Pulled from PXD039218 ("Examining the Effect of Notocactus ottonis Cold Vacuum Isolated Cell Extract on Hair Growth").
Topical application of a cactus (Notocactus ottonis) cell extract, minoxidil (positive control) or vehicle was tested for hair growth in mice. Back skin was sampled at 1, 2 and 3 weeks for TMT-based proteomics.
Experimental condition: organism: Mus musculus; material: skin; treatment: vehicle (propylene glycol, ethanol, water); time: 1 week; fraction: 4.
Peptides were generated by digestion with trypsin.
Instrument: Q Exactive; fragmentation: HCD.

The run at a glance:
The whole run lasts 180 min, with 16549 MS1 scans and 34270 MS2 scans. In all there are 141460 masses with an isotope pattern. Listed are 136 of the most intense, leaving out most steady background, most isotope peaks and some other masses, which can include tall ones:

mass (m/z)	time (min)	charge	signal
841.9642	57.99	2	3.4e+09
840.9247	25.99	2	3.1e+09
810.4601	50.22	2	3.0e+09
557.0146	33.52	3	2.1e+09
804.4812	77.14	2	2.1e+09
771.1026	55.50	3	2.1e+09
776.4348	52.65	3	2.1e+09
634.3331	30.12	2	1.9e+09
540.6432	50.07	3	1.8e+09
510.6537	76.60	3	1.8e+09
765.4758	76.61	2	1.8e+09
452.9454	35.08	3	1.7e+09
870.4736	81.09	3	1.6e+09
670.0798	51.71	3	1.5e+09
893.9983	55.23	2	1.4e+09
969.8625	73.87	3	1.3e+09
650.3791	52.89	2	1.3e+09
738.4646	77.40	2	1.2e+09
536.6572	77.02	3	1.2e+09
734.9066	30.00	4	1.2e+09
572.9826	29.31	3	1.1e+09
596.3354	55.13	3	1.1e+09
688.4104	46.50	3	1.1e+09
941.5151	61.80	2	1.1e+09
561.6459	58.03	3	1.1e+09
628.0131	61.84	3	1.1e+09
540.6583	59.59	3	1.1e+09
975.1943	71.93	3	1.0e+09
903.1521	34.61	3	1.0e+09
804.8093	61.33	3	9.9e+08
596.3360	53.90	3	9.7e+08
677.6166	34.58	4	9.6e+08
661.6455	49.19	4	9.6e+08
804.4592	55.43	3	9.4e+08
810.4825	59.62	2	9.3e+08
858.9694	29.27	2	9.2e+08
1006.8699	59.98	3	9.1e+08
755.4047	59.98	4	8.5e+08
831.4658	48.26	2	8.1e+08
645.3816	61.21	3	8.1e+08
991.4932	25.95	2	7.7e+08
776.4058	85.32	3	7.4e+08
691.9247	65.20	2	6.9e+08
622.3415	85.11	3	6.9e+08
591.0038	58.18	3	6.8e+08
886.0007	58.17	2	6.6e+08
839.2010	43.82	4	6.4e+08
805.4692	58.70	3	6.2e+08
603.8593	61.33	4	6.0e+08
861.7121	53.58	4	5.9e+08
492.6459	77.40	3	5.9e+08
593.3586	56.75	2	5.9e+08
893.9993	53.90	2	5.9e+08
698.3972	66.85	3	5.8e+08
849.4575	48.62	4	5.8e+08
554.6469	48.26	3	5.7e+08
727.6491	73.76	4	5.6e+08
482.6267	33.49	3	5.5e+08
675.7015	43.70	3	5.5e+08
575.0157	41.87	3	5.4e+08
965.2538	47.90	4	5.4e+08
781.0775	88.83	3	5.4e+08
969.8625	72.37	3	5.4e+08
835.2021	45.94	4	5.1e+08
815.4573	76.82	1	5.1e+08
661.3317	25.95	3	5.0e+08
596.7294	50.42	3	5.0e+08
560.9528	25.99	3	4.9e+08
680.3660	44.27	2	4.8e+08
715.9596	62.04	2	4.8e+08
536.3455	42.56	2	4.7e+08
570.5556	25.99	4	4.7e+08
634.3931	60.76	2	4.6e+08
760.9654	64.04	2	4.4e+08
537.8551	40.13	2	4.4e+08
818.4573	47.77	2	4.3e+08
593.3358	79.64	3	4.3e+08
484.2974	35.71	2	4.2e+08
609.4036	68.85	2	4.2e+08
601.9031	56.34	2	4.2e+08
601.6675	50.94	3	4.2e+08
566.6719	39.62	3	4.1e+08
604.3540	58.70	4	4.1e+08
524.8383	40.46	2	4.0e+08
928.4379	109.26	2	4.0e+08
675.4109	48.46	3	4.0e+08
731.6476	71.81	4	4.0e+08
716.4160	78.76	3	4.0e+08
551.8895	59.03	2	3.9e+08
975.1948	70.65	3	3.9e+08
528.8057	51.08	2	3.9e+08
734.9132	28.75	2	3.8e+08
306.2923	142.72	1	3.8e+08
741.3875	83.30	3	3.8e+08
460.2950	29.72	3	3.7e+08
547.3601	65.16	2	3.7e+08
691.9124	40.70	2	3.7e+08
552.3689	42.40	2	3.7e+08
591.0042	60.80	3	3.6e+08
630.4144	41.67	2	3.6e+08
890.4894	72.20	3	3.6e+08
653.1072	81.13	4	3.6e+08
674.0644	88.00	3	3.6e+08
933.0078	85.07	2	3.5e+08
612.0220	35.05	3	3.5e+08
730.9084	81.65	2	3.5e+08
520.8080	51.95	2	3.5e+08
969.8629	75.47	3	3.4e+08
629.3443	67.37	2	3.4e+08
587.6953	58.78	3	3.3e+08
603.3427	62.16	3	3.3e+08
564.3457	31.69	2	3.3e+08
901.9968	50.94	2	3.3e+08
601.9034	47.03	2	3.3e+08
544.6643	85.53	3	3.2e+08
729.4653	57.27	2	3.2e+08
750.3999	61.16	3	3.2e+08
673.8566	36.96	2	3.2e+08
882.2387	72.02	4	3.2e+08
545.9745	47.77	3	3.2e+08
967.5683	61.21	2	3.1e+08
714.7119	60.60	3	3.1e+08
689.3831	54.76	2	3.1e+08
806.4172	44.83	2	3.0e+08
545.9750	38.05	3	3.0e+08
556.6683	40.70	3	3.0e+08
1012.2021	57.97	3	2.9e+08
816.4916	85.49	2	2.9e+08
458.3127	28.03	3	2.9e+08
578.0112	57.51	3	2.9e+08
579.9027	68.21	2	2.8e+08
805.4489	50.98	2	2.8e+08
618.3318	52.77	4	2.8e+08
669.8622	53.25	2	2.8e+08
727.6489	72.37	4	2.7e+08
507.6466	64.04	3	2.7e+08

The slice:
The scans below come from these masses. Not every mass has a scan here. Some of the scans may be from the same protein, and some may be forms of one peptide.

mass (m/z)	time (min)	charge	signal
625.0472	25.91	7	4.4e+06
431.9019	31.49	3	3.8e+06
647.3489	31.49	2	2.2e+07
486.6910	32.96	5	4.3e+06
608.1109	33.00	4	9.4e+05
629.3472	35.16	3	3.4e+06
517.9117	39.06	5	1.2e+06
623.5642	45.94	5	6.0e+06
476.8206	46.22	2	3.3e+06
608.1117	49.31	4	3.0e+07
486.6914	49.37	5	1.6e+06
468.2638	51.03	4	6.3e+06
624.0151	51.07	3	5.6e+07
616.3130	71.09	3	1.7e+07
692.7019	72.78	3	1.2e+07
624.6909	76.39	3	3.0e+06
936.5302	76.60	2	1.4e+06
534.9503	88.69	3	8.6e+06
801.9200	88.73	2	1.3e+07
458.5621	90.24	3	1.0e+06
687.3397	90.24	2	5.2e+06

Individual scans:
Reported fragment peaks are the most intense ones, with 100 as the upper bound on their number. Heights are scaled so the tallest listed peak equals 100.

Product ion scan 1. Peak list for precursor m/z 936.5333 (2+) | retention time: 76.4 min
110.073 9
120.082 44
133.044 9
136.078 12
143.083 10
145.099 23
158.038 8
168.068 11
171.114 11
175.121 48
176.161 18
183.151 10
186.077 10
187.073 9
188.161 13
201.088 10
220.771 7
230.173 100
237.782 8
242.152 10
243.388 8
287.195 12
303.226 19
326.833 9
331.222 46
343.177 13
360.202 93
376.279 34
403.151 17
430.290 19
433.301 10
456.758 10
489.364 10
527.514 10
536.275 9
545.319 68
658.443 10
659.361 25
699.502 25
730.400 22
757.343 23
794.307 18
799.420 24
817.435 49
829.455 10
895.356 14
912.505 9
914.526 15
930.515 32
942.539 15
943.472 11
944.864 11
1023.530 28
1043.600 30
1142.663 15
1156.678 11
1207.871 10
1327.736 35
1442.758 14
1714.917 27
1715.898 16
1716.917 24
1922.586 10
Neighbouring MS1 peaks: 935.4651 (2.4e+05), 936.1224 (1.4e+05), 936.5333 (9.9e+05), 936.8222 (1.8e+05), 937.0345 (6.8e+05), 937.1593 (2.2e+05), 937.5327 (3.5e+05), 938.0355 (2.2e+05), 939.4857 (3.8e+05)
Peak annotations: y1 at 175.121; tag ion at 230.173; int(LQ) at 242.152; a1 at 303.226; b1 at 331.222; y3-NH3 at 343.177; y3 at 360.202; b2 at 430.290; b3 at 545.319; b4 at 659.361; b5 at 730.400; b6-H2O at 799.420; b6 at 817.435; y7 at 829.455; b7-H2O at 912.505; b7 at 930.515; y8 at 942.539; b8 at 1043.600; y10 at 1142.663; b9 at 1156.678; y12 at 1327.736; y13 at 1442.758
Possible sequences:
#1 [+229.1629]-TVDNASILLQIDNAR (prob. 99%)

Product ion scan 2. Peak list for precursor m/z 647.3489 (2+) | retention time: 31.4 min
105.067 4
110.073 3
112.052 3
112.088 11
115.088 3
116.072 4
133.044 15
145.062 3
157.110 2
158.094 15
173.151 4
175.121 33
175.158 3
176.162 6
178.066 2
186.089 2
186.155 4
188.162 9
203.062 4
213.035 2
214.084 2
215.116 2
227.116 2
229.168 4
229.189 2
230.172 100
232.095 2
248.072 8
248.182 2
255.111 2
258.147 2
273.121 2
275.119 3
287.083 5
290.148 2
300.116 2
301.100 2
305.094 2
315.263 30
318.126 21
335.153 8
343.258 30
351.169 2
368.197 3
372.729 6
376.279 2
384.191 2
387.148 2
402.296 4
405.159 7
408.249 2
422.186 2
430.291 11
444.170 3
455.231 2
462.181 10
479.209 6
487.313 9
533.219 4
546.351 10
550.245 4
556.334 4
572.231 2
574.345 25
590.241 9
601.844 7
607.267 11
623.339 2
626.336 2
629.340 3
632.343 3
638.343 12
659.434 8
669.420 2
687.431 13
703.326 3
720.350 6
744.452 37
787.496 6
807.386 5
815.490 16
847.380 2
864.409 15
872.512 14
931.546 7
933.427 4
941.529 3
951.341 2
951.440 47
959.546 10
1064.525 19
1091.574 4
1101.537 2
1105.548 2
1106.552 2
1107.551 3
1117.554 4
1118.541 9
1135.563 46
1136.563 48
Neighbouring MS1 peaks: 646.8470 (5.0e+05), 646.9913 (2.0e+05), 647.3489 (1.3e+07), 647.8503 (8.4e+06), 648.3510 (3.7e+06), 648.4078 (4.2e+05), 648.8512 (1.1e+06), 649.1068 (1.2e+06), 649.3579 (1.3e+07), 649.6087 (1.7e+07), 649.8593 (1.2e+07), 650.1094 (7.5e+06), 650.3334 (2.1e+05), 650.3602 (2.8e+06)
Peak annotations: immonium R-NH3 at 112.088; immonium C(cam) at 133.044; int(SG) at 145.062; y1-H2O at 157.110; y1-NH3 at 158.094; y1 at 175.121; int(GAG) at 186.089; int(SGS-H2O) at 214.084; tag ion at 230.172; int(SGS) at 232.095; int(SC[+57.0215]) at 248.072; int(GSL) at 258.147; int(GAGS) at 273.121; int(GSC[+57.0215]-H2O) at 287.083; int(GSC[+57.0215]) at 305.094; a1 at 315.263; y2-NH3 at 318.126; y2 at 335.153; b1 at 343.258; a2 at 402.296; y3-NH3 at 405.159; y3 at 422.186; b2 at 430.291; y4-NH3 at 462.181; y4 at 479.209; b3 at 487.313; y5-NH3 at 533.219; a4 at 546.351; y5 at 550.245; b4-H2O at 556.334; b4 at 574.345; y6-NH3 at 590.241; y6 at 607.267; precursor-H2O 2+ at 638.343; a5 at 659.434; b5-H2O at 669.420; b5 at 687.431; y7-NH3 at 703.326; y7 at 720.350; b6 at 744.452; a7 at 787.496; y8 at 807.386; b7 at 815.490; y9-NH3 at 847.380; y9 at 864.409; b8 at 872.512; a9 at 931.546; y10-H2O at 933.427; b9-H2O at 941.529; y10 at 951.440; b9 at 959.546
Possible sequences:
#1 [+229.1629]-LSGSLGAGSC[+57.0215]R (prob. 99%)

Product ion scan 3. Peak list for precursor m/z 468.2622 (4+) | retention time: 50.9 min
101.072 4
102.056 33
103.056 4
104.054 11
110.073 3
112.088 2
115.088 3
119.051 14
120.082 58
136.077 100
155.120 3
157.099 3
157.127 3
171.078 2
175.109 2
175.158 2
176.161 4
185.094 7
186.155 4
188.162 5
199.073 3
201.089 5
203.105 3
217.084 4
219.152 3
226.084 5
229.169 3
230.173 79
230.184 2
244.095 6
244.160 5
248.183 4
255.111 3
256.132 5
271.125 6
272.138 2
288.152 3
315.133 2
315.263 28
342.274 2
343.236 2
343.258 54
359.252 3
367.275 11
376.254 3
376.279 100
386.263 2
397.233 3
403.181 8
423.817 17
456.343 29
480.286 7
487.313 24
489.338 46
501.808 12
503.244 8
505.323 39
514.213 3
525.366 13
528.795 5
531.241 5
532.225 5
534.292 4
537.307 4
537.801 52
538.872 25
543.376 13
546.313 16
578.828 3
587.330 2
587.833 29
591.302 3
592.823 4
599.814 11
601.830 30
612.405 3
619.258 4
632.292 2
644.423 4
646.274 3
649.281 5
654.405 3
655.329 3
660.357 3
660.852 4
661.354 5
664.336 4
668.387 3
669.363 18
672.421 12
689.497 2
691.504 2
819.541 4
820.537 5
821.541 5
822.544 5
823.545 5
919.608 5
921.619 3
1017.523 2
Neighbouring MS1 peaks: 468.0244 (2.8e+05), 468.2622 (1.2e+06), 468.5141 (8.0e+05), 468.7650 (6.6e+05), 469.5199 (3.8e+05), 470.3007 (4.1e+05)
Peak annotations: immonium Q at 101.072; immonium E at 102.056; immonium M at 104.054; immonium R-NH3 at 112.088; immonium Y at 136.077; int(SE-H2O) at 199.073; int(SE) at 217.084; tag ion at 230.173; int(DQ) at 244.095; y2-H2O 2+ at 244.160; int(RD) at 272.138; int(MR) at 288.152; a1 at 315.263; b1 at 343.258; y1-NH3 at 359.252; y1 at 376.279; int(MRD) at 403.181; b2 at 456.343; b6 2+ at 480.286; y2-H2O at 487.313; y2 at 505.323; b3-H2O at 525.366; b7-H2O 2+ at 528.795; int(MRDQ) at 531.241; int(EMRD) at 532.225; y6 2+ at 534.292; b7 2+ at 537.801; b3 at 543.376; y7-NH3 2+ at 591.302; b8-H2O 2+ at 592.823; y7 2+ at 599.814; b8 2+ at 601.830; a4 at 644.423; b4-H2O at 654.405; y8-H2O 2+ at 655.329; y8 2+ at 664.336; y3 at 668.387; b4 at 672.421
Possible sequences:
#1 [+229.1629]-ILSEMRDQYEK[+229.1629] (prob. 99%)

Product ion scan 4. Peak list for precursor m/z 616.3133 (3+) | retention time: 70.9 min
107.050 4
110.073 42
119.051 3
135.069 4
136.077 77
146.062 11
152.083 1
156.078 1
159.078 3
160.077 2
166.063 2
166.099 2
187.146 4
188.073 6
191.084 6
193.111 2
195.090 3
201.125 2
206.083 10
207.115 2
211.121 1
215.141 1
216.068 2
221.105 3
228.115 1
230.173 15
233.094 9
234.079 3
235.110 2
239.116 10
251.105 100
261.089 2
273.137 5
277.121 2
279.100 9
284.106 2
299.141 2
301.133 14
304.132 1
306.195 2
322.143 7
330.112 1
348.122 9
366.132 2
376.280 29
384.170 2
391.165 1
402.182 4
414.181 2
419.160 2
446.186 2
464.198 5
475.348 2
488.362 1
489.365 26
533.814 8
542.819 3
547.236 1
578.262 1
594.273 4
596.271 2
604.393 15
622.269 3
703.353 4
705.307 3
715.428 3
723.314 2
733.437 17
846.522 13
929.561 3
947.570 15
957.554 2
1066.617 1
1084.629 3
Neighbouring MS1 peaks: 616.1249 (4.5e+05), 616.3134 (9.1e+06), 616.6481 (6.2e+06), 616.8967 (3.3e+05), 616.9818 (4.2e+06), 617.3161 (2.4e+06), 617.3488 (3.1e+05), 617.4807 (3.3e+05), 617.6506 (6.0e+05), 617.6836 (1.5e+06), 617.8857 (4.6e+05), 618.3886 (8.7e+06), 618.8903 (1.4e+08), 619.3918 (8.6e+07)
Peak annotations: immonium H at 110.073; immonium Y at 136.077; int(SA) at 159.078; int(TI-CO) at 187.146; int(AY-CO) at 207.115; int(HT-CO) at 211.121; int(TI) at 215.141; int(HT-H2O) at 221.105; tag ion at 230.173; int(AY) at 235.110; int(HT) at 239.116; a2 at 251.105; b2-H2O at 261.089; int(YH-CO) at 273.137; b2 at 279.100; int(YH) at 301.133; int(YSA-H2O) at 304.132; int(YSA) at 322.143; b3-H2O at 348.122; b3 at 366.132; y1 at 376.280; int(YHT-H2O) at 384.170; int(YHT) at 402.182; b4-H2O at 419.160; int(YYH) at 464.198; y2 at 489.365; y7-H2O 2+ at 533.814; y7 2+ at 542.819; y3 at 604.393; b10 2+ at 622.269; y4-H2O at 715.428; y4 at 733.437; y5 at 846.522; y6-H2O at 929.561; y6 at 947.570; y7-H2O at 1066.617; y7 at 1084.629
Possible sequences:
#1 DYSAYYHTIEDLK[+229.1629] (prob. 99%)

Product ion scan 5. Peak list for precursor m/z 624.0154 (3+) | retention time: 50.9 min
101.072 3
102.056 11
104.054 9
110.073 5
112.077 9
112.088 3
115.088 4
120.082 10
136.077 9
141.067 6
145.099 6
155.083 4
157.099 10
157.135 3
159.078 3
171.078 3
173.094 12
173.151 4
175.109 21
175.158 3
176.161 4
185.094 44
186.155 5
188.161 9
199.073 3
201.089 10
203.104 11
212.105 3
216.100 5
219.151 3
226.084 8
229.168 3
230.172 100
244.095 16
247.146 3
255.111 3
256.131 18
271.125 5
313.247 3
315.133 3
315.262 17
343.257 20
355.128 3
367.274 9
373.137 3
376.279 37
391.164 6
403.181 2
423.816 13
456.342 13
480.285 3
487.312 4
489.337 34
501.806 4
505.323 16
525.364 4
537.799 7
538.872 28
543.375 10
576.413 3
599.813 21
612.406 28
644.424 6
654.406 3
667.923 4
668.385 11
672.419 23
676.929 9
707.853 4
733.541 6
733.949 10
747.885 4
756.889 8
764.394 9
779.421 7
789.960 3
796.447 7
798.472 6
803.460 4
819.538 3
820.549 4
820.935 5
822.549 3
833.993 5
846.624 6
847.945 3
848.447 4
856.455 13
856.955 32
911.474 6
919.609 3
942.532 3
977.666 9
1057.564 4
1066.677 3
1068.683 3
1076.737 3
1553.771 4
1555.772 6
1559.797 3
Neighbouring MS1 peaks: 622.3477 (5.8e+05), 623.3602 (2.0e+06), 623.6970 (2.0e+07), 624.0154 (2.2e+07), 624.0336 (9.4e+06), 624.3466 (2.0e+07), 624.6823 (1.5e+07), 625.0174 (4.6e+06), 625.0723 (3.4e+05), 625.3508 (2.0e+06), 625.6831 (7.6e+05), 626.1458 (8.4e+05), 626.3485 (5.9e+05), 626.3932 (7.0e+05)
Same neutral mass as scan 3, in a different charge state and at about the same time. The peaks in common include that scan's b3, b4, b6 2+, b7 2+, y1, y2, y3 and y7 2+.
Peak annotations: immonium Q at 101.072; immonium E at 102.056; immonium M at 104.054; immonium R-NH3 at 112.088; immonium Y at 136.077; tag ion at 230.172; a1 at 315.262; b1 at 343.257; y1 at 376.279; int(MRD) at 403.181; b2 at 456.342; b6 2+ at 480.285; y2-H2O at 487.312; y2 at 505.323; b3-H2O at 525.364; b7 2+ at 537.799; b3 at 543.375; y7 2+ at 599.813; a4 at 644.424; b4-H2O at 654.406; y3 at 668.385; b4 at 672.419; y9 2+ at 707.853; b10 2+ at 747.885; y10 2+ at 764.394; y4-NH3 at 779.421; y4 at 796.447; b5 at 803.460; y5 at 911.474; b6-NH3 at 942.532; b7-NH3 at 1057.564
Possible sequences:
#1 [+229.1629]-ILSEMRDQYEK[+229.1629] (prob. 99%)

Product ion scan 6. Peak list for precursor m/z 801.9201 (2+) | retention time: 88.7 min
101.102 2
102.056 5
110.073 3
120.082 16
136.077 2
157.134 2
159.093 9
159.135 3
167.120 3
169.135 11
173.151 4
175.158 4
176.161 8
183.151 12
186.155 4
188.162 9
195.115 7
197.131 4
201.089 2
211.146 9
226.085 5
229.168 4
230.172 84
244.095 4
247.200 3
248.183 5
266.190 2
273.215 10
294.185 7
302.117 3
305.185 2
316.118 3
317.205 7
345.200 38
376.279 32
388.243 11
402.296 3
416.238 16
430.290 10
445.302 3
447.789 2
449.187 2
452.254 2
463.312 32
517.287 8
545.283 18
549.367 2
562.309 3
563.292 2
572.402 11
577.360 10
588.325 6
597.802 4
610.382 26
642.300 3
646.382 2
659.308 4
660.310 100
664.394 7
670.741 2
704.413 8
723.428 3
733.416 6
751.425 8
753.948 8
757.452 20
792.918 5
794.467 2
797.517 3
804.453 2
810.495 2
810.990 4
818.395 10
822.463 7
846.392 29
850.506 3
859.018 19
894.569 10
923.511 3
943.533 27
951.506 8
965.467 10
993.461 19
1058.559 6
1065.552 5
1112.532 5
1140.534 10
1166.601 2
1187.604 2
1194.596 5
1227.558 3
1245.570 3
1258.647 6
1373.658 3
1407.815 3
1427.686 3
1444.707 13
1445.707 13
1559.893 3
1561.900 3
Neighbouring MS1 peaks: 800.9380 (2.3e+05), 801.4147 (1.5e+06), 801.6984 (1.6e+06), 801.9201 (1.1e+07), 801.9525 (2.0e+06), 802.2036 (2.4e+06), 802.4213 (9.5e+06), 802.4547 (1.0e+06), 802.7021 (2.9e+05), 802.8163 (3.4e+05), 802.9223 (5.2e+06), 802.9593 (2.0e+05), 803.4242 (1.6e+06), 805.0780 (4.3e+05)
Peak annotations: immonium E at 102.056; immonium F at 120.082; immonium W at 159.093; int(AE) at 201.089; tag ion at 230.172; int(DW) at 302.117; int(AED) at 316.118; a1 at 317.205; b1 at 345.200; y1 at 376.279; a2 at 388.243; b2 at 416.238; y2-H2O at 445.302; int(DWF) at 449.187; y2 at 463.312; a3 at 517.287; b3 at 545.283; y3 at 610.382; b4-H2O at 642.300; b4 at 660.310; y4 at 757.452; precursor-H2O 2+ at 792.918; a5 at 818.395; b5 at 846.392; y5 at 943.533; a6 at 965.467; b6 at 993.461; y6 at 1058.559; a7 at 1112.532; b7 at 1140.534; y7 at 1187.604; b8 at 1227.558; y8 at 1258.647
Possible sequences:
#1 [+229.1629]-DAEDWFFSK[+229.1629] (prob. 99%)

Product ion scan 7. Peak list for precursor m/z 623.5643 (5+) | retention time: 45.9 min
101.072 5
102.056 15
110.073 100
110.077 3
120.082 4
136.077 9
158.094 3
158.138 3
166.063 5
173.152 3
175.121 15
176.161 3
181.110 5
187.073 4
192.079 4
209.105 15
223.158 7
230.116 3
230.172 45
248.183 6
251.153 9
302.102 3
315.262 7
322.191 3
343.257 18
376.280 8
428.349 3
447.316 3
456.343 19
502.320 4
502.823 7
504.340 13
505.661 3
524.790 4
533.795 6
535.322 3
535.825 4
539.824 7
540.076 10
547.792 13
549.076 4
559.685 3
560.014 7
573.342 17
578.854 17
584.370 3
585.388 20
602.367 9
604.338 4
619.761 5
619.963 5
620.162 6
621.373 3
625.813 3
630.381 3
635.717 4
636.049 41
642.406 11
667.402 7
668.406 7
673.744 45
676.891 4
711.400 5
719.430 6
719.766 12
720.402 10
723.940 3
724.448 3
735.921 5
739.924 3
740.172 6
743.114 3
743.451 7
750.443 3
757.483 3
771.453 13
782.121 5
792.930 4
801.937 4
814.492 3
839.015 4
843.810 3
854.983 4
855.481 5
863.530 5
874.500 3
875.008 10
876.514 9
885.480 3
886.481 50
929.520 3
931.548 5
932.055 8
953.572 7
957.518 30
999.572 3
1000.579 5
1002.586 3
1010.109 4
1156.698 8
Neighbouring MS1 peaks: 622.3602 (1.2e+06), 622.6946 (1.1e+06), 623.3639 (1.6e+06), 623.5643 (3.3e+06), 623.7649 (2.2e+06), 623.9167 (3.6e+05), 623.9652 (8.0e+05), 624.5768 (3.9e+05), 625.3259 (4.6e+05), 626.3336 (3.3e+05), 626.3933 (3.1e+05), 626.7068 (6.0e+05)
Peak annotations: immonium Q at 101.072; immonium E at 102.056; immonium H at 110.073; immonium Y at 136.077; y1-NH3 at 158.094; y1 at 175.121; int(AH-CO) at 181.110; int(EG) at 187.073; int(AH) at 209.105; int(HL-CO) at 223.158; int(TQ) at 230.116; tag ion at 230.172; int(HL) at 251.153; int(GED) at 302.102; a1 at 315.262; int(AHL) at 322.191; b1 at 343.257; a2 at 428.349; b2 at 456.343; b8 2+ at 547.792; y10 3+ at 559.685; y10 3+ 13C at 560.014; y5 at 573.342; y8 2+ at 578.854; int(PK[+229.1629]E) at 584.370; b3 at 585.388; y11 3+ at 602.367; b9 2+ at 604.338; precursor-H2O 5+ at 619.761; precursor-NH3 5+ at 619.963; precursor-NH3 5+ 13C at 620.162; y12 3+ at 636.049; b4 at 642.406; y13 3+ at 673.744; y14 3+ at 719.430; y14 3+ 13C at 719.766; y15 3+ at 743.114; y15 3+ 13C at 743.451; int(TQYK[+229.1629]) at 750.443; y9 2+ at 757.483; b5 at 771.453; y10 2+ at 839.015; b6 at 886.481; a7 at 929.520; y12 2+ at 953.572; b7 at 957.518; y13 2+ at 1010.109; y8 at 1156.698
Possible sequences:
#1 [+229.1629]-LLEGEDAHLTQYK[+229.1629]PK[+229.1629]EPVTTR selected as M+1 (prob. 99%)

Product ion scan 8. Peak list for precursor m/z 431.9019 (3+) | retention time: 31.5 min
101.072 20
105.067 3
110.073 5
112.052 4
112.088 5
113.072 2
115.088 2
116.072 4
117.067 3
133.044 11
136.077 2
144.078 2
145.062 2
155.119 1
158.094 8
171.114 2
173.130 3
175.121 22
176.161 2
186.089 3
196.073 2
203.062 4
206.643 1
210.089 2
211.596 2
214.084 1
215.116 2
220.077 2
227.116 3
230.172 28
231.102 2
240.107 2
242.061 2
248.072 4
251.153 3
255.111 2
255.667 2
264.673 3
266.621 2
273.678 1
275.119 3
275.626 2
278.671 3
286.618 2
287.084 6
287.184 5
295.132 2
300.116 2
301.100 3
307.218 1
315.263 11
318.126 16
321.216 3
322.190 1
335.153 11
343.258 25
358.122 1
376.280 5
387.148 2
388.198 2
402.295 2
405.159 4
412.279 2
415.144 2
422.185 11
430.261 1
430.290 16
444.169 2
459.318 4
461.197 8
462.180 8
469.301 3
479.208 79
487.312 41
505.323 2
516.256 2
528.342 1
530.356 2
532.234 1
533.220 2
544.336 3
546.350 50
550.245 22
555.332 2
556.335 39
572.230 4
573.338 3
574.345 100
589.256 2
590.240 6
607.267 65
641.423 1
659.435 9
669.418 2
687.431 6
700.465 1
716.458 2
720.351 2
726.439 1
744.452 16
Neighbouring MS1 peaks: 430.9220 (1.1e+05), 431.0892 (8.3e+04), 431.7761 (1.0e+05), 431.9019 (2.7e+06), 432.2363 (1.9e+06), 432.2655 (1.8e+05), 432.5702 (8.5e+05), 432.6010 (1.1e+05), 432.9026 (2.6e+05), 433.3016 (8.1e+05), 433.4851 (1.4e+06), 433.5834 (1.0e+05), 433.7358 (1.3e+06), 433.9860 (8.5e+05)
The same neutral mass as scan 2, at another charge and at about the same time. Recurring here: that scan's b6, y1, y2, y3, y4, y5, y6 and y7.
Peak annotations: immonium R-NH3 at 112.088; int(SG-CO) at 117.067; immonium C(cam) at 133.044; int(SG) at 145.062; y1-NH3 at 158.094; int(LG) at 171.114; y1 at 175.121; int(GAG) at 186.089; y3 2+ at 211.596; int(SC[+57.0215]-CO) at 220.077; tag ion at 230.172; y4-H2O 2+ at 231.102; y4 2+ at 240.107; int(SC[+57.0215]) at 248.072; y5-H2O 2+ at 266.621; y5 2+ at 275.626; y6-H2O 2+ at 295.132; a1 at 315.263; y2-NH3 at 318.126; y2 at 335.153; b1 at 343.258; a2 at 402.295; y3-NH3 at 405.159; b2-H2O at 412.279; y3 at 422.185; b2 at 430.290; a3 at 459.318; y4-H2O at 461.197; y4-NH3 at 462.180; b3-H2O at 469.301; y4 at 479.208; b3 at 487.312; y5-H2O at 532.234; y5-NH3 at 533.220; a4 at 546.350; y5 at 550.245; b4-H2O at 556.335; b4 at 574.345; y6-H2O at 589.256; y6-NH3 at 590.240; y6 at 607.267; a5 at 659.435; b5-H2O at 669.418; b5 at 687.431; a6 at 716.458; y7 at 720.351; b6-H2O at 726.439; b6 at 744.452
Possible sequences:
#1 [+229.1629]-LSGSLGAGSC[+57.0215]R (prob. 99%)

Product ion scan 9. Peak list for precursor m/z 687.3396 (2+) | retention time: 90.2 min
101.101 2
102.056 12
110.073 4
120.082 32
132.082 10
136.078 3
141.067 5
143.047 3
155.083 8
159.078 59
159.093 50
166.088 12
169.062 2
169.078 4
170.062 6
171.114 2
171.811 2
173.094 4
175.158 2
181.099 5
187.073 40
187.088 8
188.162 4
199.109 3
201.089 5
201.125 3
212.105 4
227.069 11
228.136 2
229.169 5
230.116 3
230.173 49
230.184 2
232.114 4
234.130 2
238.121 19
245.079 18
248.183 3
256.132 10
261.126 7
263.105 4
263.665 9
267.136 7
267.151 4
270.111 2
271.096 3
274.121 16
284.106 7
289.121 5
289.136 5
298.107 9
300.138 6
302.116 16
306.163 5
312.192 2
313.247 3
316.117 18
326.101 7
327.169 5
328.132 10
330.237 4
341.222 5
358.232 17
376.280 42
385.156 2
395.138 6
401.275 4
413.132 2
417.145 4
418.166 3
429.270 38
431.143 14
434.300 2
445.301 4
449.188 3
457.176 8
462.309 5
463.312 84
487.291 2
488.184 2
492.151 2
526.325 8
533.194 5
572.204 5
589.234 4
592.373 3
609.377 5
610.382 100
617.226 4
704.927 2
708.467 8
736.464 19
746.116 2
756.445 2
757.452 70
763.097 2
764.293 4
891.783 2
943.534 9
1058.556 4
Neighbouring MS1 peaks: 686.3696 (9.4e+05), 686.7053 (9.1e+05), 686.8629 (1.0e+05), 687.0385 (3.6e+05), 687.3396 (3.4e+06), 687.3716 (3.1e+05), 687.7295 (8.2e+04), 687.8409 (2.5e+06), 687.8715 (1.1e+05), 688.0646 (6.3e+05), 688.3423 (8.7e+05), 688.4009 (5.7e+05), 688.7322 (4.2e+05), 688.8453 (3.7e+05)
Against scan 6, this peptide measures about 229.16 Da lighter. The peaks in common include that scan's y1, y2, y3, y4, y5 and y6. Shifted by that mass: scan 6's b2 to 187.073, b3 to 316.117, b4 to 431.143, b5 to 617.226, b6 to 764.293.
Peak annotations: immonium E at 102.056; immonium F at 120.082; a2 at 159.078; immonium W at 159.093; b2-H2O at 169.062; int(AE-CO) at 173.094; b2 at 187.073; int(AE) at 201.089; int(ED-H2O) at 227.069; tag ion at 230.173; int(ED) at 245.079; int(DW-CO) at 274.121; b3-H2O at 298.107; int(DW) at 302.116; b3 at 316.117; y1 at 376.280; b4-H2O at 413.132; b4 at 431.143; y2-H2O at 445.301; int(DWF) at 449.188; y2 at 463.312; a5 at 589.234; y3-H2O at 592.373; y3 at 610.382; b5 at 617.226; y4 at 757.452; b6 at 764.293; y5 at 943.534; y6 at 1058.556
Possible sequences:
#1 DAEDWFFSK[+229.1629] (prob. 99%)

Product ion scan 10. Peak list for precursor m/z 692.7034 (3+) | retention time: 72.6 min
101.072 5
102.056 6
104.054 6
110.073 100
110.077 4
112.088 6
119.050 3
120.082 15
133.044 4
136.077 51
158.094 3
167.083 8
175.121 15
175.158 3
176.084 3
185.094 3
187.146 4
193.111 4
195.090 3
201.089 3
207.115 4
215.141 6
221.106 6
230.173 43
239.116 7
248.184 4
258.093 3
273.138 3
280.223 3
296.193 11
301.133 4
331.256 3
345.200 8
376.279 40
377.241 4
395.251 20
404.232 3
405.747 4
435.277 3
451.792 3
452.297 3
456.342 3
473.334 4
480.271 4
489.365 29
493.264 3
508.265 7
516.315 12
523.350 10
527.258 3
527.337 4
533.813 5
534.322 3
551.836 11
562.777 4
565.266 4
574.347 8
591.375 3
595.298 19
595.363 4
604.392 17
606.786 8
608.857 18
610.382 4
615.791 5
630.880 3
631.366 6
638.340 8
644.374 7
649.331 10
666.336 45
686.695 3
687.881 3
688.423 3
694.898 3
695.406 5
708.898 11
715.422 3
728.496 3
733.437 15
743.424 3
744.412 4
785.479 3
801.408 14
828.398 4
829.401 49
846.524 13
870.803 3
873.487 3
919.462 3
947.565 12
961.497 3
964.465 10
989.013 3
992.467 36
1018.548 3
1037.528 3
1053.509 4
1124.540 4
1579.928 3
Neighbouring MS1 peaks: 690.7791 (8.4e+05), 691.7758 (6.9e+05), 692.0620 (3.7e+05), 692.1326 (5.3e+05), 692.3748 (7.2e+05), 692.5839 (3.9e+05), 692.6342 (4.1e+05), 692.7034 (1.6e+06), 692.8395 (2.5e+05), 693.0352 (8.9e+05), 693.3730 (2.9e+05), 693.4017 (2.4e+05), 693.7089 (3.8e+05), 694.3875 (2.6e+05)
Compared with scan 4, this peptide measures about 229.17 Da heavier. Recurring here: scan 4's y1, y2, y3, y4, y5 and y6. Moved by the same mass: scan 4's b2 to 508.265, b3 to 595.298.
Peak annotations: immonium E at 102.056; immonium H at 110.073; immonium Y at 136.077; int(TI-CO) at 187.146; int(TI) at 215.141; int(HT-H2O) at 221.106; tag ion at 230.173; int(HT) at 239.116; int(YH-CO) at 273.138; int(YH) at 301.133; b1 at 345.200; y1 at 376.279; a2 at 480.271; y2 at 489.365; b2 at 508.265; y7-H2O 2+ at 533.813; b7 2+ at 565.266; b3 at 595.298; y3 at 604.392; b8-H2O 2+ at 606.786; b8 2+ at 615.791; a4 at 638.340; b4 at 666.336; precursor-H2O 3+ at 686.695; y4-H2O at 715.422; y4 at 733.437; a5 at 801.408; b5 at 829.401; y5 at 846.524; y6 at 947.565; a6 at 964.465; b6 at 992.467
Possible sequences:
#1 [+229.1629]-DYSAYYHTIEDLK[+229.1629] (prob. 99%)

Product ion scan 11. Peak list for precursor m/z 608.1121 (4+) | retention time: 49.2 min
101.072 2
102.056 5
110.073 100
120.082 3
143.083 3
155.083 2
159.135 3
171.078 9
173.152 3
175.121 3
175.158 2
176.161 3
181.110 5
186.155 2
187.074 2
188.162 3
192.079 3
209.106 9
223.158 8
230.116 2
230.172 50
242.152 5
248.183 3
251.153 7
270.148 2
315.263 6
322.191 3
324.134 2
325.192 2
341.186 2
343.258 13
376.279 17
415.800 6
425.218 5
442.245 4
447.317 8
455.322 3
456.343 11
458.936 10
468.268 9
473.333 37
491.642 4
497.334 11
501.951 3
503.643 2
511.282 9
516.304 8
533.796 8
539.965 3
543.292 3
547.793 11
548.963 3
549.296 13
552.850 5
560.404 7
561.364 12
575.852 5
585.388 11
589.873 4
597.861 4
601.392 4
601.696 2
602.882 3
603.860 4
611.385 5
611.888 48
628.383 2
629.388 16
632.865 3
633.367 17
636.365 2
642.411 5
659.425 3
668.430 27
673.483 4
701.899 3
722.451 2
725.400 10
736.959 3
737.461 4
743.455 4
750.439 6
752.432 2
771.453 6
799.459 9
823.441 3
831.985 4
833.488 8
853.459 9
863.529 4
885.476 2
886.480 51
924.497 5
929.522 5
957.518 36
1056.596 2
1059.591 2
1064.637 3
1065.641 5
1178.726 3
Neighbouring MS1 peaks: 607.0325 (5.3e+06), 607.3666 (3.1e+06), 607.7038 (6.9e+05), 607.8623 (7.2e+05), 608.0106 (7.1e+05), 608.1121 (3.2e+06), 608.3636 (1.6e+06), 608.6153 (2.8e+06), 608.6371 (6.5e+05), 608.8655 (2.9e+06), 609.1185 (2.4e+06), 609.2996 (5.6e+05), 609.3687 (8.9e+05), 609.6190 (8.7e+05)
Peak annotations: immonium Q at 101.072; immonium E at 102.056; immonium H at 110.073; int(AH-CO) at 181.110; int(EG) at 187.074; int(AH) at 209.106; int(HL-CO) at 223.158; int(TQ) at 230.116; tag ion at 230.172; int(HL) at 251.153; a1 at 315.263; int(AHL) at 322.191; int(DAH) at 324.134; b1 at 343.258; y1 at 376.279; y3 2+ at 415.800; y2-H2O at 455.322; b2 at 456.343; y2 at 473.333; y8 3+ at 491.642; y4 2+ at 497.334; b8 2+ at 547.793; y5-NH3 2+ at 552.850; y5 2+ at 561.364; b3 at 585.388; y6-H2O 2+ at 602.882; precursor-NH3 4+ at 603.860; y6 2+ at 611.888; b4 at 642.411; y7-H2O 2+ at 659.425; y7 2+ at 668.430; y8 2+ at 736.959; y8 2+ 13C at 737.461; a5 at 743.455; int(TQYK[+229.1629]) at 750.439; b5 at 771.453; b6 at 886.480; a7 at 929.522; b7 at 957.518
Possible sequences:
#1 [+229.1629]-LLEGEDAHLTQYK[+229.1629]PK[+229.1629] (prob. 99%)

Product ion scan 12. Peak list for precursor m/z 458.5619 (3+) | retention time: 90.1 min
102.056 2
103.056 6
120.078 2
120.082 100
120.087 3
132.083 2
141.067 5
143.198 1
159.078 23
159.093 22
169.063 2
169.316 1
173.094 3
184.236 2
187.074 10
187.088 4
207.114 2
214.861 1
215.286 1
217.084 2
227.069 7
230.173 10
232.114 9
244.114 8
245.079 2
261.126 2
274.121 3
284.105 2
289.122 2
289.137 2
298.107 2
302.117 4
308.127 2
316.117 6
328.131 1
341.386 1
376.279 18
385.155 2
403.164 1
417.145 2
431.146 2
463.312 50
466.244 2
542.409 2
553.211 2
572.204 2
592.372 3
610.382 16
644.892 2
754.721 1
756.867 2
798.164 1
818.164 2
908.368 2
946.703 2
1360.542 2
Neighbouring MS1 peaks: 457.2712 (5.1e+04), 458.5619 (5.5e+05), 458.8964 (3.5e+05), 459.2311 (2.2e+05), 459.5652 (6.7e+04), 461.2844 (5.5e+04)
Same neutral mass as scan 9, at another charge and at about the same time. Recurring here: that scan's b2, b3, b4, y1, y2 and y3.
Peak annotations: immonium E at 102.056; immonium F at 120.082; a2 at 159.078; immonium W at 159.093; b2-H2O at 169.063; b2 at 187.074; int(ED-CO) at 217.084; int(ED-H2O) at 227.069; tag ion at 230.173; int(ED) at 245.079; int(DW-CO) at 274.121; b3-H2O at 298.107; int(DW) at 302.117; b3 at 316.117; y1 at 376.279; b4 at 431.146; y2 at 463.312; y3-H2O at 592.372; y3 at 610.382
Possible sequences:
#1 DAEDWFFSK[+229.1629] (prob. 99%)

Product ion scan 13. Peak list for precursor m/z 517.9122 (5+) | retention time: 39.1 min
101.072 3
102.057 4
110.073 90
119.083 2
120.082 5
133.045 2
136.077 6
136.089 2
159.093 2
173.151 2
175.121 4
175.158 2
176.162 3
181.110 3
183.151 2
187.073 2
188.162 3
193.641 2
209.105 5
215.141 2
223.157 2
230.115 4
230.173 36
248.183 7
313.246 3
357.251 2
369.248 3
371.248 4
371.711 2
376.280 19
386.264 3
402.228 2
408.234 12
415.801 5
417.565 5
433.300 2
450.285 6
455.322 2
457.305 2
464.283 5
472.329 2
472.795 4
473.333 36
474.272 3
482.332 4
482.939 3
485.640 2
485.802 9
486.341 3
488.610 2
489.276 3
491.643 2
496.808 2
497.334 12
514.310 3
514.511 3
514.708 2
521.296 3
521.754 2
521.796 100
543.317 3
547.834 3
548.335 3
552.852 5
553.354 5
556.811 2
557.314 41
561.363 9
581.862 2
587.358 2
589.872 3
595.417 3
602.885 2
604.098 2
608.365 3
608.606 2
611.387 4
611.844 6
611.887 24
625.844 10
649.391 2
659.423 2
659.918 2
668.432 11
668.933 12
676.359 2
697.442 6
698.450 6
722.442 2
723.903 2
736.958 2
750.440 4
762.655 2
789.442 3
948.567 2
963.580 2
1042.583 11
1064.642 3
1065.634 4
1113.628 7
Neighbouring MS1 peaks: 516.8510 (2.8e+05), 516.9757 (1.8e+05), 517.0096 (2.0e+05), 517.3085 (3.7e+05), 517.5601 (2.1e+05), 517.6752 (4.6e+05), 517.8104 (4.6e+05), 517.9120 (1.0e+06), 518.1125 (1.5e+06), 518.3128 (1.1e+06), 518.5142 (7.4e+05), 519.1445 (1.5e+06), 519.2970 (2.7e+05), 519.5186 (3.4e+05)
Compared with scan 11, this peptide measures about 156.11 Da heavier. The peaks in common include scan 11's y2, y3 2+, y4 2+, y5 2+, y6 2+, y7 2+, y8 2+ and y8 3+. Shifted by that mass, divided by the ion's charge: scan 11's b6 to 1042.583 (b7 here), b7 to 1113.628 (b8 here), b8 2+ to 625.844 (b9 2+ here).
Peak annotations: immonium Q at 101.072; immonium E at 102.057; immonium H at 110.073; immonium Y at 136.077; int(AH-CO) at 181.110; int(EG) at 187.073; b1 2+ at 193.641; int(AH) at 209.105; int(LT) at 215.141; int(TQ) at 230.115; tag ion at 230.173; b4 2+ at 371.248; y1 at 376.280; y3 2+ at 415.801; b9 3+ at 417.565; y2-H2O at 455.322; b6 2+ at 464.283; y2 at 473.333; b2-NH3 at 482.332; y8 3+ at 491.643; y4 2+ at 497.334; precursor-H2O 5+ at 514.310; precursor-NH3 5+ at 514.511; precursor-NH3 5+ 13C at 514.708; b7 2+ at 521.796; y5-NH3 2+ at 552.852; y5-NH3 2+ 13C at 553.354; b8 2+ at 557.314; y5 2+ at 561.363; b3-NH3 at 595.417; y6-H2O 2+ at 602.885; y6 2+ at 611.887; b9 2+ at 625.844; int(QYK[+229.1629]) at 649.391; y7-H2O 2+ at 659.423; y7-NH3 2+ at 659.918; y7 2+ at 668.432; y7 2+ 13C at 668.933; b11-H2O 2+ at 723.903; y8 2+ at 736.958; int(TQYK[+229.1629]) at 750.440; b7 at 1042.583; b8 at 1113.628
Possible sequences:
#1 [+229.1629]-RLLEGEDAHLTQYK[+229.1629]PK[+229.1629] (prob. 99%)

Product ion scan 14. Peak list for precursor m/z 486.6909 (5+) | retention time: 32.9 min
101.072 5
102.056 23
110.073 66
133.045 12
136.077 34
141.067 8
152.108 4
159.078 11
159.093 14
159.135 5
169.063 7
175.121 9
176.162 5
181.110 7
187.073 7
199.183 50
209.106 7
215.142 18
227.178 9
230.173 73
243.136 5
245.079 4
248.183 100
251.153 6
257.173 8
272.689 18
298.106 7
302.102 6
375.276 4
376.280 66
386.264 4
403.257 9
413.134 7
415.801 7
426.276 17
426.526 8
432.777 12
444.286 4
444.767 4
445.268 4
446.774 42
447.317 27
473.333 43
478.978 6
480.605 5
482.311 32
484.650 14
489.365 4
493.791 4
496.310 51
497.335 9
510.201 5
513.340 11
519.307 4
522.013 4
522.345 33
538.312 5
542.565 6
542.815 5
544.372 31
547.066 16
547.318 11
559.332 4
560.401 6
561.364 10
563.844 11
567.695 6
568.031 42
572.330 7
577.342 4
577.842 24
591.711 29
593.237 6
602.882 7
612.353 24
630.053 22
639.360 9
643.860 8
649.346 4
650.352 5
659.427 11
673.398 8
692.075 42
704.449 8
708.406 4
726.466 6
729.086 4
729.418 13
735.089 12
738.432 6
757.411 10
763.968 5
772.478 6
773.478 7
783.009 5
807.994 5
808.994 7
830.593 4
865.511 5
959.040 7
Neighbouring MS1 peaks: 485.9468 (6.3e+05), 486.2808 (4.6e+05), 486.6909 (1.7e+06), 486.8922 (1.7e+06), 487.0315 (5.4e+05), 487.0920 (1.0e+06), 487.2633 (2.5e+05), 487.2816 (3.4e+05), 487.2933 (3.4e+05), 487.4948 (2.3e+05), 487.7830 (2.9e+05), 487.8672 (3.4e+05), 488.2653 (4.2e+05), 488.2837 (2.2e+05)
The same neutral mass as scan 11, at another charge, but 16 min earlier. Recurring here: that scan's y1, y2, y3 2+, y4 2+ and y5 2+.
Peak annotations: immonium Q at 101.072; immonium E at 102.056; immonium H at 110.073; immonium Y at 136.077; tag ion at 230.173; y1 at 376.280; y3 2+ at 415.801; y2 at 473.333; y4 2+ at 497.335; y5 2+ at 561.364; y6-H2O 2+ at 602.882; y7-H2O 2+ at 659.427; y9-NH3 2+ at 763.968; y9 2+ at 772.478; y3 at 830.593
Possible sequences:
#1 [+229.1629]-LLEGEDAHLTQYK[+229.1629]PK[+229.1629] (prob. 90%)

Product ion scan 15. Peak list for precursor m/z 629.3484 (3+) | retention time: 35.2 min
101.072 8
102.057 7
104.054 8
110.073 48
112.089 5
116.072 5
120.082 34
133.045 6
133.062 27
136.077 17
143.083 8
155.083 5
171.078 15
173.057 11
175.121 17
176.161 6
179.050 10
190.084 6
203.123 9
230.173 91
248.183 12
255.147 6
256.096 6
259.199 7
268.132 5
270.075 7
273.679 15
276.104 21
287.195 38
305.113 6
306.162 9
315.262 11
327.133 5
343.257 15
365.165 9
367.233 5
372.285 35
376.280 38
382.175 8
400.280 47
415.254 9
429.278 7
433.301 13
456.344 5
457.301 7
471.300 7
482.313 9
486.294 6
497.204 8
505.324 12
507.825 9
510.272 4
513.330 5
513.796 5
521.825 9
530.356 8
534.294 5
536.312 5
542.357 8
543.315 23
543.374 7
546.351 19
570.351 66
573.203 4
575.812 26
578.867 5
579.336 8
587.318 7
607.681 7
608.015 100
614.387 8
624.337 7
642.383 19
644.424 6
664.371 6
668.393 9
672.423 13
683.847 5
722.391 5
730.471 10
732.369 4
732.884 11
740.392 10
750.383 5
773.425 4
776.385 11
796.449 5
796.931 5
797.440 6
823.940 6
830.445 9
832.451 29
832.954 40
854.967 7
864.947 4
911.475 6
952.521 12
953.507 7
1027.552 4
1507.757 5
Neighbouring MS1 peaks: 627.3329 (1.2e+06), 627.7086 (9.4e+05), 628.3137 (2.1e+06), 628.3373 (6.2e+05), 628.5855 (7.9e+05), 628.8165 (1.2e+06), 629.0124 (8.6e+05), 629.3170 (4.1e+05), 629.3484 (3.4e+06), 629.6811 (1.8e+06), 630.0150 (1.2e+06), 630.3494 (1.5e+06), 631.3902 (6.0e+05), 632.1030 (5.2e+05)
Relative to scan 5, this peptide measures about 16.00 Da heavier. Recurring here: scan 5's b2, b3, b4, y1, y2, y3, y4 and y5.
Peak annotations: immonium Q at 101.072; immonium E at 102.057; immonium M at 104.054; immonium R-NH3 at 112.089; immonium Y at 136.077; tag ion at 230.173; a1 at 315.262; b1 at 343.257; y1 at 376.280; b2 at 456.344; y2 at 505.324; y6 2+ at 534.294; b3 at 543.374; precursor-CH4SO 3+ at 608.015; a4 at 644.424; y3 at 668.393; b4 at 672.423; y4 at 796.449; y5 at 911.475
Possible sequences:
#1 [+229.1629]-ILSEM[+15.9949]RDQYEK[+229.1629] (prob. 90%)

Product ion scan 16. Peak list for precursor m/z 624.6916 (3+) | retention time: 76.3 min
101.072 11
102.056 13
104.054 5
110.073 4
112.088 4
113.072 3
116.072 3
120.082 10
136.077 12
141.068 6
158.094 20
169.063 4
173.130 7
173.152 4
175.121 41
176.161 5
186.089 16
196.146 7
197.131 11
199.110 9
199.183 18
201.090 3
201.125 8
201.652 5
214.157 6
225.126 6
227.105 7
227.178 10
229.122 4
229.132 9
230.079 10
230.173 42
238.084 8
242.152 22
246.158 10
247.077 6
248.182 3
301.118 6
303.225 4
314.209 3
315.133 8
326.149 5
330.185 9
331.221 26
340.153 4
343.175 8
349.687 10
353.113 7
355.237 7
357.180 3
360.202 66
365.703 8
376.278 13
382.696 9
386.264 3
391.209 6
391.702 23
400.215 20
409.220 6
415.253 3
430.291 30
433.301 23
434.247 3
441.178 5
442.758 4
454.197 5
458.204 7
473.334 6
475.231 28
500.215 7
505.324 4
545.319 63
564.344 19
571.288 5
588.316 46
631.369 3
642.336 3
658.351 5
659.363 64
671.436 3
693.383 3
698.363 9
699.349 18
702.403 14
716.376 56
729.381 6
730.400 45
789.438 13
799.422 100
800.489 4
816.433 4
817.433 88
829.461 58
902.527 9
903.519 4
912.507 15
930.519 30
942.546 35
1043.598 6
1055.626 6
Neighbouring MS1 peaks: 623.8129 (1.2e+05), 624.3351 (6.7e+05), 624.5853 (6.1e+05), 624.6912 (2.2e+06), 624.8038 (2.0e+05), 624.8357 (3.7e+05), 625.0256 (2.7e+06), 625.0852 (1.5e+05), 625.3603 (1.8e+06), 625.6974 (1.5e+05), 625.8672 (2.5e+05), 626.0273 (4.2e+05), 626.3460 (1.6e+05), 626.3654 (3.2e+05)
Same neutral mass as scan 1, in a different charge state and at about the same time. Shared peaks include scan 1's b5, b6, b7, b8, y1, y3, y7 and y8.
Peak annotations: immonium Q at 101.072; immonium R-NH3 at 112.088; y1-NH3 at 158.094; int(SI-CO) at 173.130; y1 at 175.121; int(NA) at 186.089; int(IL-CO) at 199.183; int(SI) at 201.125; int(LQ-CO) at 214.157; int(IL) at 227.178; int(ID) at 229.122; y2-NH3 at 229.132; int(DN) at 230.079; tag ion at 230.173; int(LQ) at 242.152; y2 at 246.158; int(DNA) at 301.118; a1 at 303.225; int(SIL) at 314.209; b1 at 331.221; y3-NH3 at 343.175; y6-H2O 2+ at 349.687; int(LLQ) at 355.237; int(QID) at 357.180; y3 at 360.202; b2 at 430.291; y4-NH3 at 458.204; y4 at 475.231; b3 at 545.319; y5-NH3 at 571.288; y5 at 588.316; a4 at 631.369; b4-NH3 at 642.336; b4 at 659.363; y6-H2O at 698.363; y6-NH3 at 699.349; a5 at 702.403; y6 at 716.376; b5 at 730.400; a6 at 789.438; b6-H2O at 799.422; b6 at 817.433; y7 at 829.461; a7 at 902.527; b7-H2O at 912.507; b7 at 930.519; y8 at 942.546; b8 at 1043.598; y9 at 1055.626
Possible sequences:
#1 [+229.1629]-TVDNASILLQIDNAR (prob. 99%)

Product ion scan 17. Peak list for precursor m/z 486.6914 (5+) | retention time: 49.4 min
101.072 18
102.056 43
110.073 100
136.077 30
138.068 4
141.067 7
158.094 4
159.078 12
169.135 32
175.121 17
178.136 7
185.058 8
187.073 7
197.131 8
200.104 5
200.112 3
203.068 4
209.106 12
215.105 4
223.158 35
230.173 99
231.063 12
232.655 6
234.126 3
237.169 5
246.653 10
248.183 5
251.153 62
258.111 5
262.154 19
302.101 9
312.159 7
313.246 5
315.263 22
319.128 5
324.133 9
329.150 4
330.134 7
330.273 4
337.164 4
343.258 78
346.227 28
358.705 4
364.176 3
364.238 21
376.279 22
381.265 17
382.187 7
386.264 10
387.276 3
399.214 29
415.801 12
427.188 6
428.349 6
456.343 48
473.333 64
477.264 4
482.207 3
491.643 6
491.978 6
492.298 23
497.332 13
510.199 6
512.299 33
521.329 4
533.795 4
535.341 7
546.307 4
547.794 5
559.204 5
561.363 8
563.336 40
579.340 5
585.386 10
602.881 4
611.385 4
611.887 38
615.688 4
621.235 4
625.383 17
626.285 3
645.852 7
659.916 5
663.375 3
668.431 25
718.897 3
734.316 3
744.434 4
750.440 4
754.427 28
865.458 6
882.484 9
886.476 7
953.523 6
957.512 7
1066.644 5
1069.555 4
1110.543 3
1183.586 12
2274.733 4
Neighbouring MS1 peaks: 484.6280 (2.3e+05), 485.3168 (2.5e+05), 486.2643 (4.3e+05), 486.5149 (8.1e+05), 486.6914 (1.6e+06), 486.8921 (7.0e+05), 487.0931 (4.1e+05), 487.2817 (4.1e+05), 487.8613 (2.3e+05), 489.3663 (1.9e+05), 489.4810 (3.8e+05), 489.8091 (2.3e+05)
Same neutral mass as scan 11, in a different charge state and at about the same time. Recurring here: scan 11's y1, y2, y3 2+, y4 2+, y5 2+, y6 2+, y7 2+ and y8 3+.
Peak annotations: immonium Q at 101.072; immonium E at 102.056; immonium H at 110.073; immonium Y at 136.077; tag ion at 230.173; y2 2+ at 237.169; int(GED) at 302.101; a1 at 315.263; int(DAH) at 324.133; b1 at 343.258; y1 at 376.279; y3 2+ at 415.801; a2 at 428.349; b2 at 456.343; y2 at 473.333; y8 3+ at 491.643; y8 3+ 13C at 491.978; y4 2+ at 497.332; b8 2+ at 547.794; y5 2+ at 561.363; b3 at 585.386; y6-H2O 2+ at 602.881; y6 2+ at 611.887; y12 3+ at 615.688; b10-H2O 2+ at 645.852; y7-NH3 2+ at 659.916; y7 2+ at 668.431; int(TQYK[+229.1629]) at 750.440; b6 at 886.476; b7 at 957.512
Possible sequences:
#1 [+229.1629]-LLEGEDAHLTQYK[+229.1629]PK[+229.1629] (prob. 99%)

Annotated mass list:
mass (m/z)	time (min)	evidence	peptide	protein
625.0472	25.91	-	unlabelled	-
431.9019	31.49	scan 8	[+229.1629]-LSGSLGAGSC[+57.0215]R	Krt17 (or a close relative)
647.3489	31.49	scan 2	[+229.1629]-LSGSLGAGSC[+57.0215]R	Krt17 (or a close relative)
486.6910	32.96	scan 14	[+229.1629]-LLEGEDAHLTQYK[+229.1629]PK[+229.1629]	Krt17 (or a close relative)
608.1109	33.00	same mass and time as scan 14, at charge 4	[+229.1629]-LLEGEDAHLTQYK[+229.1629]PK[+229.1629]	Krt17 (or a close relative)
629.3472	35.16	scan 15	[+229.1629]-ILSEM[+15.9949]RDQYEK[+229.1629]	Krt17 (or a close relative)
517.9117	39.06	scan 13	[+229.1629]-RLLEGEDAHLTQYK[+229.1629]PK[+229.1629]	Krt17 (or a close relative)
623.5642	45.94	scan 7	[+229.1629]-LLEGEDAHLTQYK[+229.1629]PK[+229.1629]EPVTTR selected as M+1	Krt17 (or a close relative)
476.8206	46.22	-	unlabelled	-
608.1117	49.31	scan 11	[+229.1629]-LLEGEDAHLTQYK[+229.1629]PK[+229.1629]	Krt17 (or a close relative)
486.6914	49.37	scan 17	[+229.1629]-LLEGEDAHLTQYK[+229.1629]PK[+229.1629]	Krt17 (or a close relative)
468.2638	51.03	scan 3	[+229.1629]-ILSEMRDQYEK[+229.1629]	Krt17 (or a close relative)
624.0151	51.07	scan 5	[+229.1629]-ILSEMRDQYEK[+229.1629]	Krt17 (or a close relative)
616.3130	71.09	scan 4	DYSAYYHTIEDLK[+229.1629]	Krt17 (or a close relative)
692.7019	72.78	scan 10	[+229.1629]-DYSAYYHTIEDLK[+229.1629]	Krt17 (or a close relative)
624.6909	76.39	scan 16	[+229.1629]-TVDNASILLQIDNAR	Krt17 (or a close relative)
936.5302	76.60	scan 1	[+229.1629]-TVDNASILLQIDNAR	Krt17 (or a close relative)
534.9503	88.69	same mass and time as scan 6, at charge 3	[+229.1629]-DAEDWFFSK[+229.1629]	Krt17 (or a close relative)
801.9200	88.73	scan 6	[+229.1629]-DAEDWFFSK[+229.1629]	Krt17 (or a close relative)
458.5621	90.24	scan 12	DAEDWFFSK[+229.1629]	Krt17 (or a close relative)
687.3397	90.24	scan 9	DAEDWFFSK[+229.1629]	Krt17 (or a close relative)

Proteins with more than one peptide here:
- Scans 1, 2, 3, 4, 5, 6, 7, 8, 9, 10, 11, 12, 13, 14, 15, 16 and 17: 8 peptides of Keratin, type I cytoskeletal 17 (Krt17, Q9QWL7, Mus musculus). These scans cover residues 31-41, 130-142, 149-163, 252-262, 270-278 and 386-407 of its 433 residues.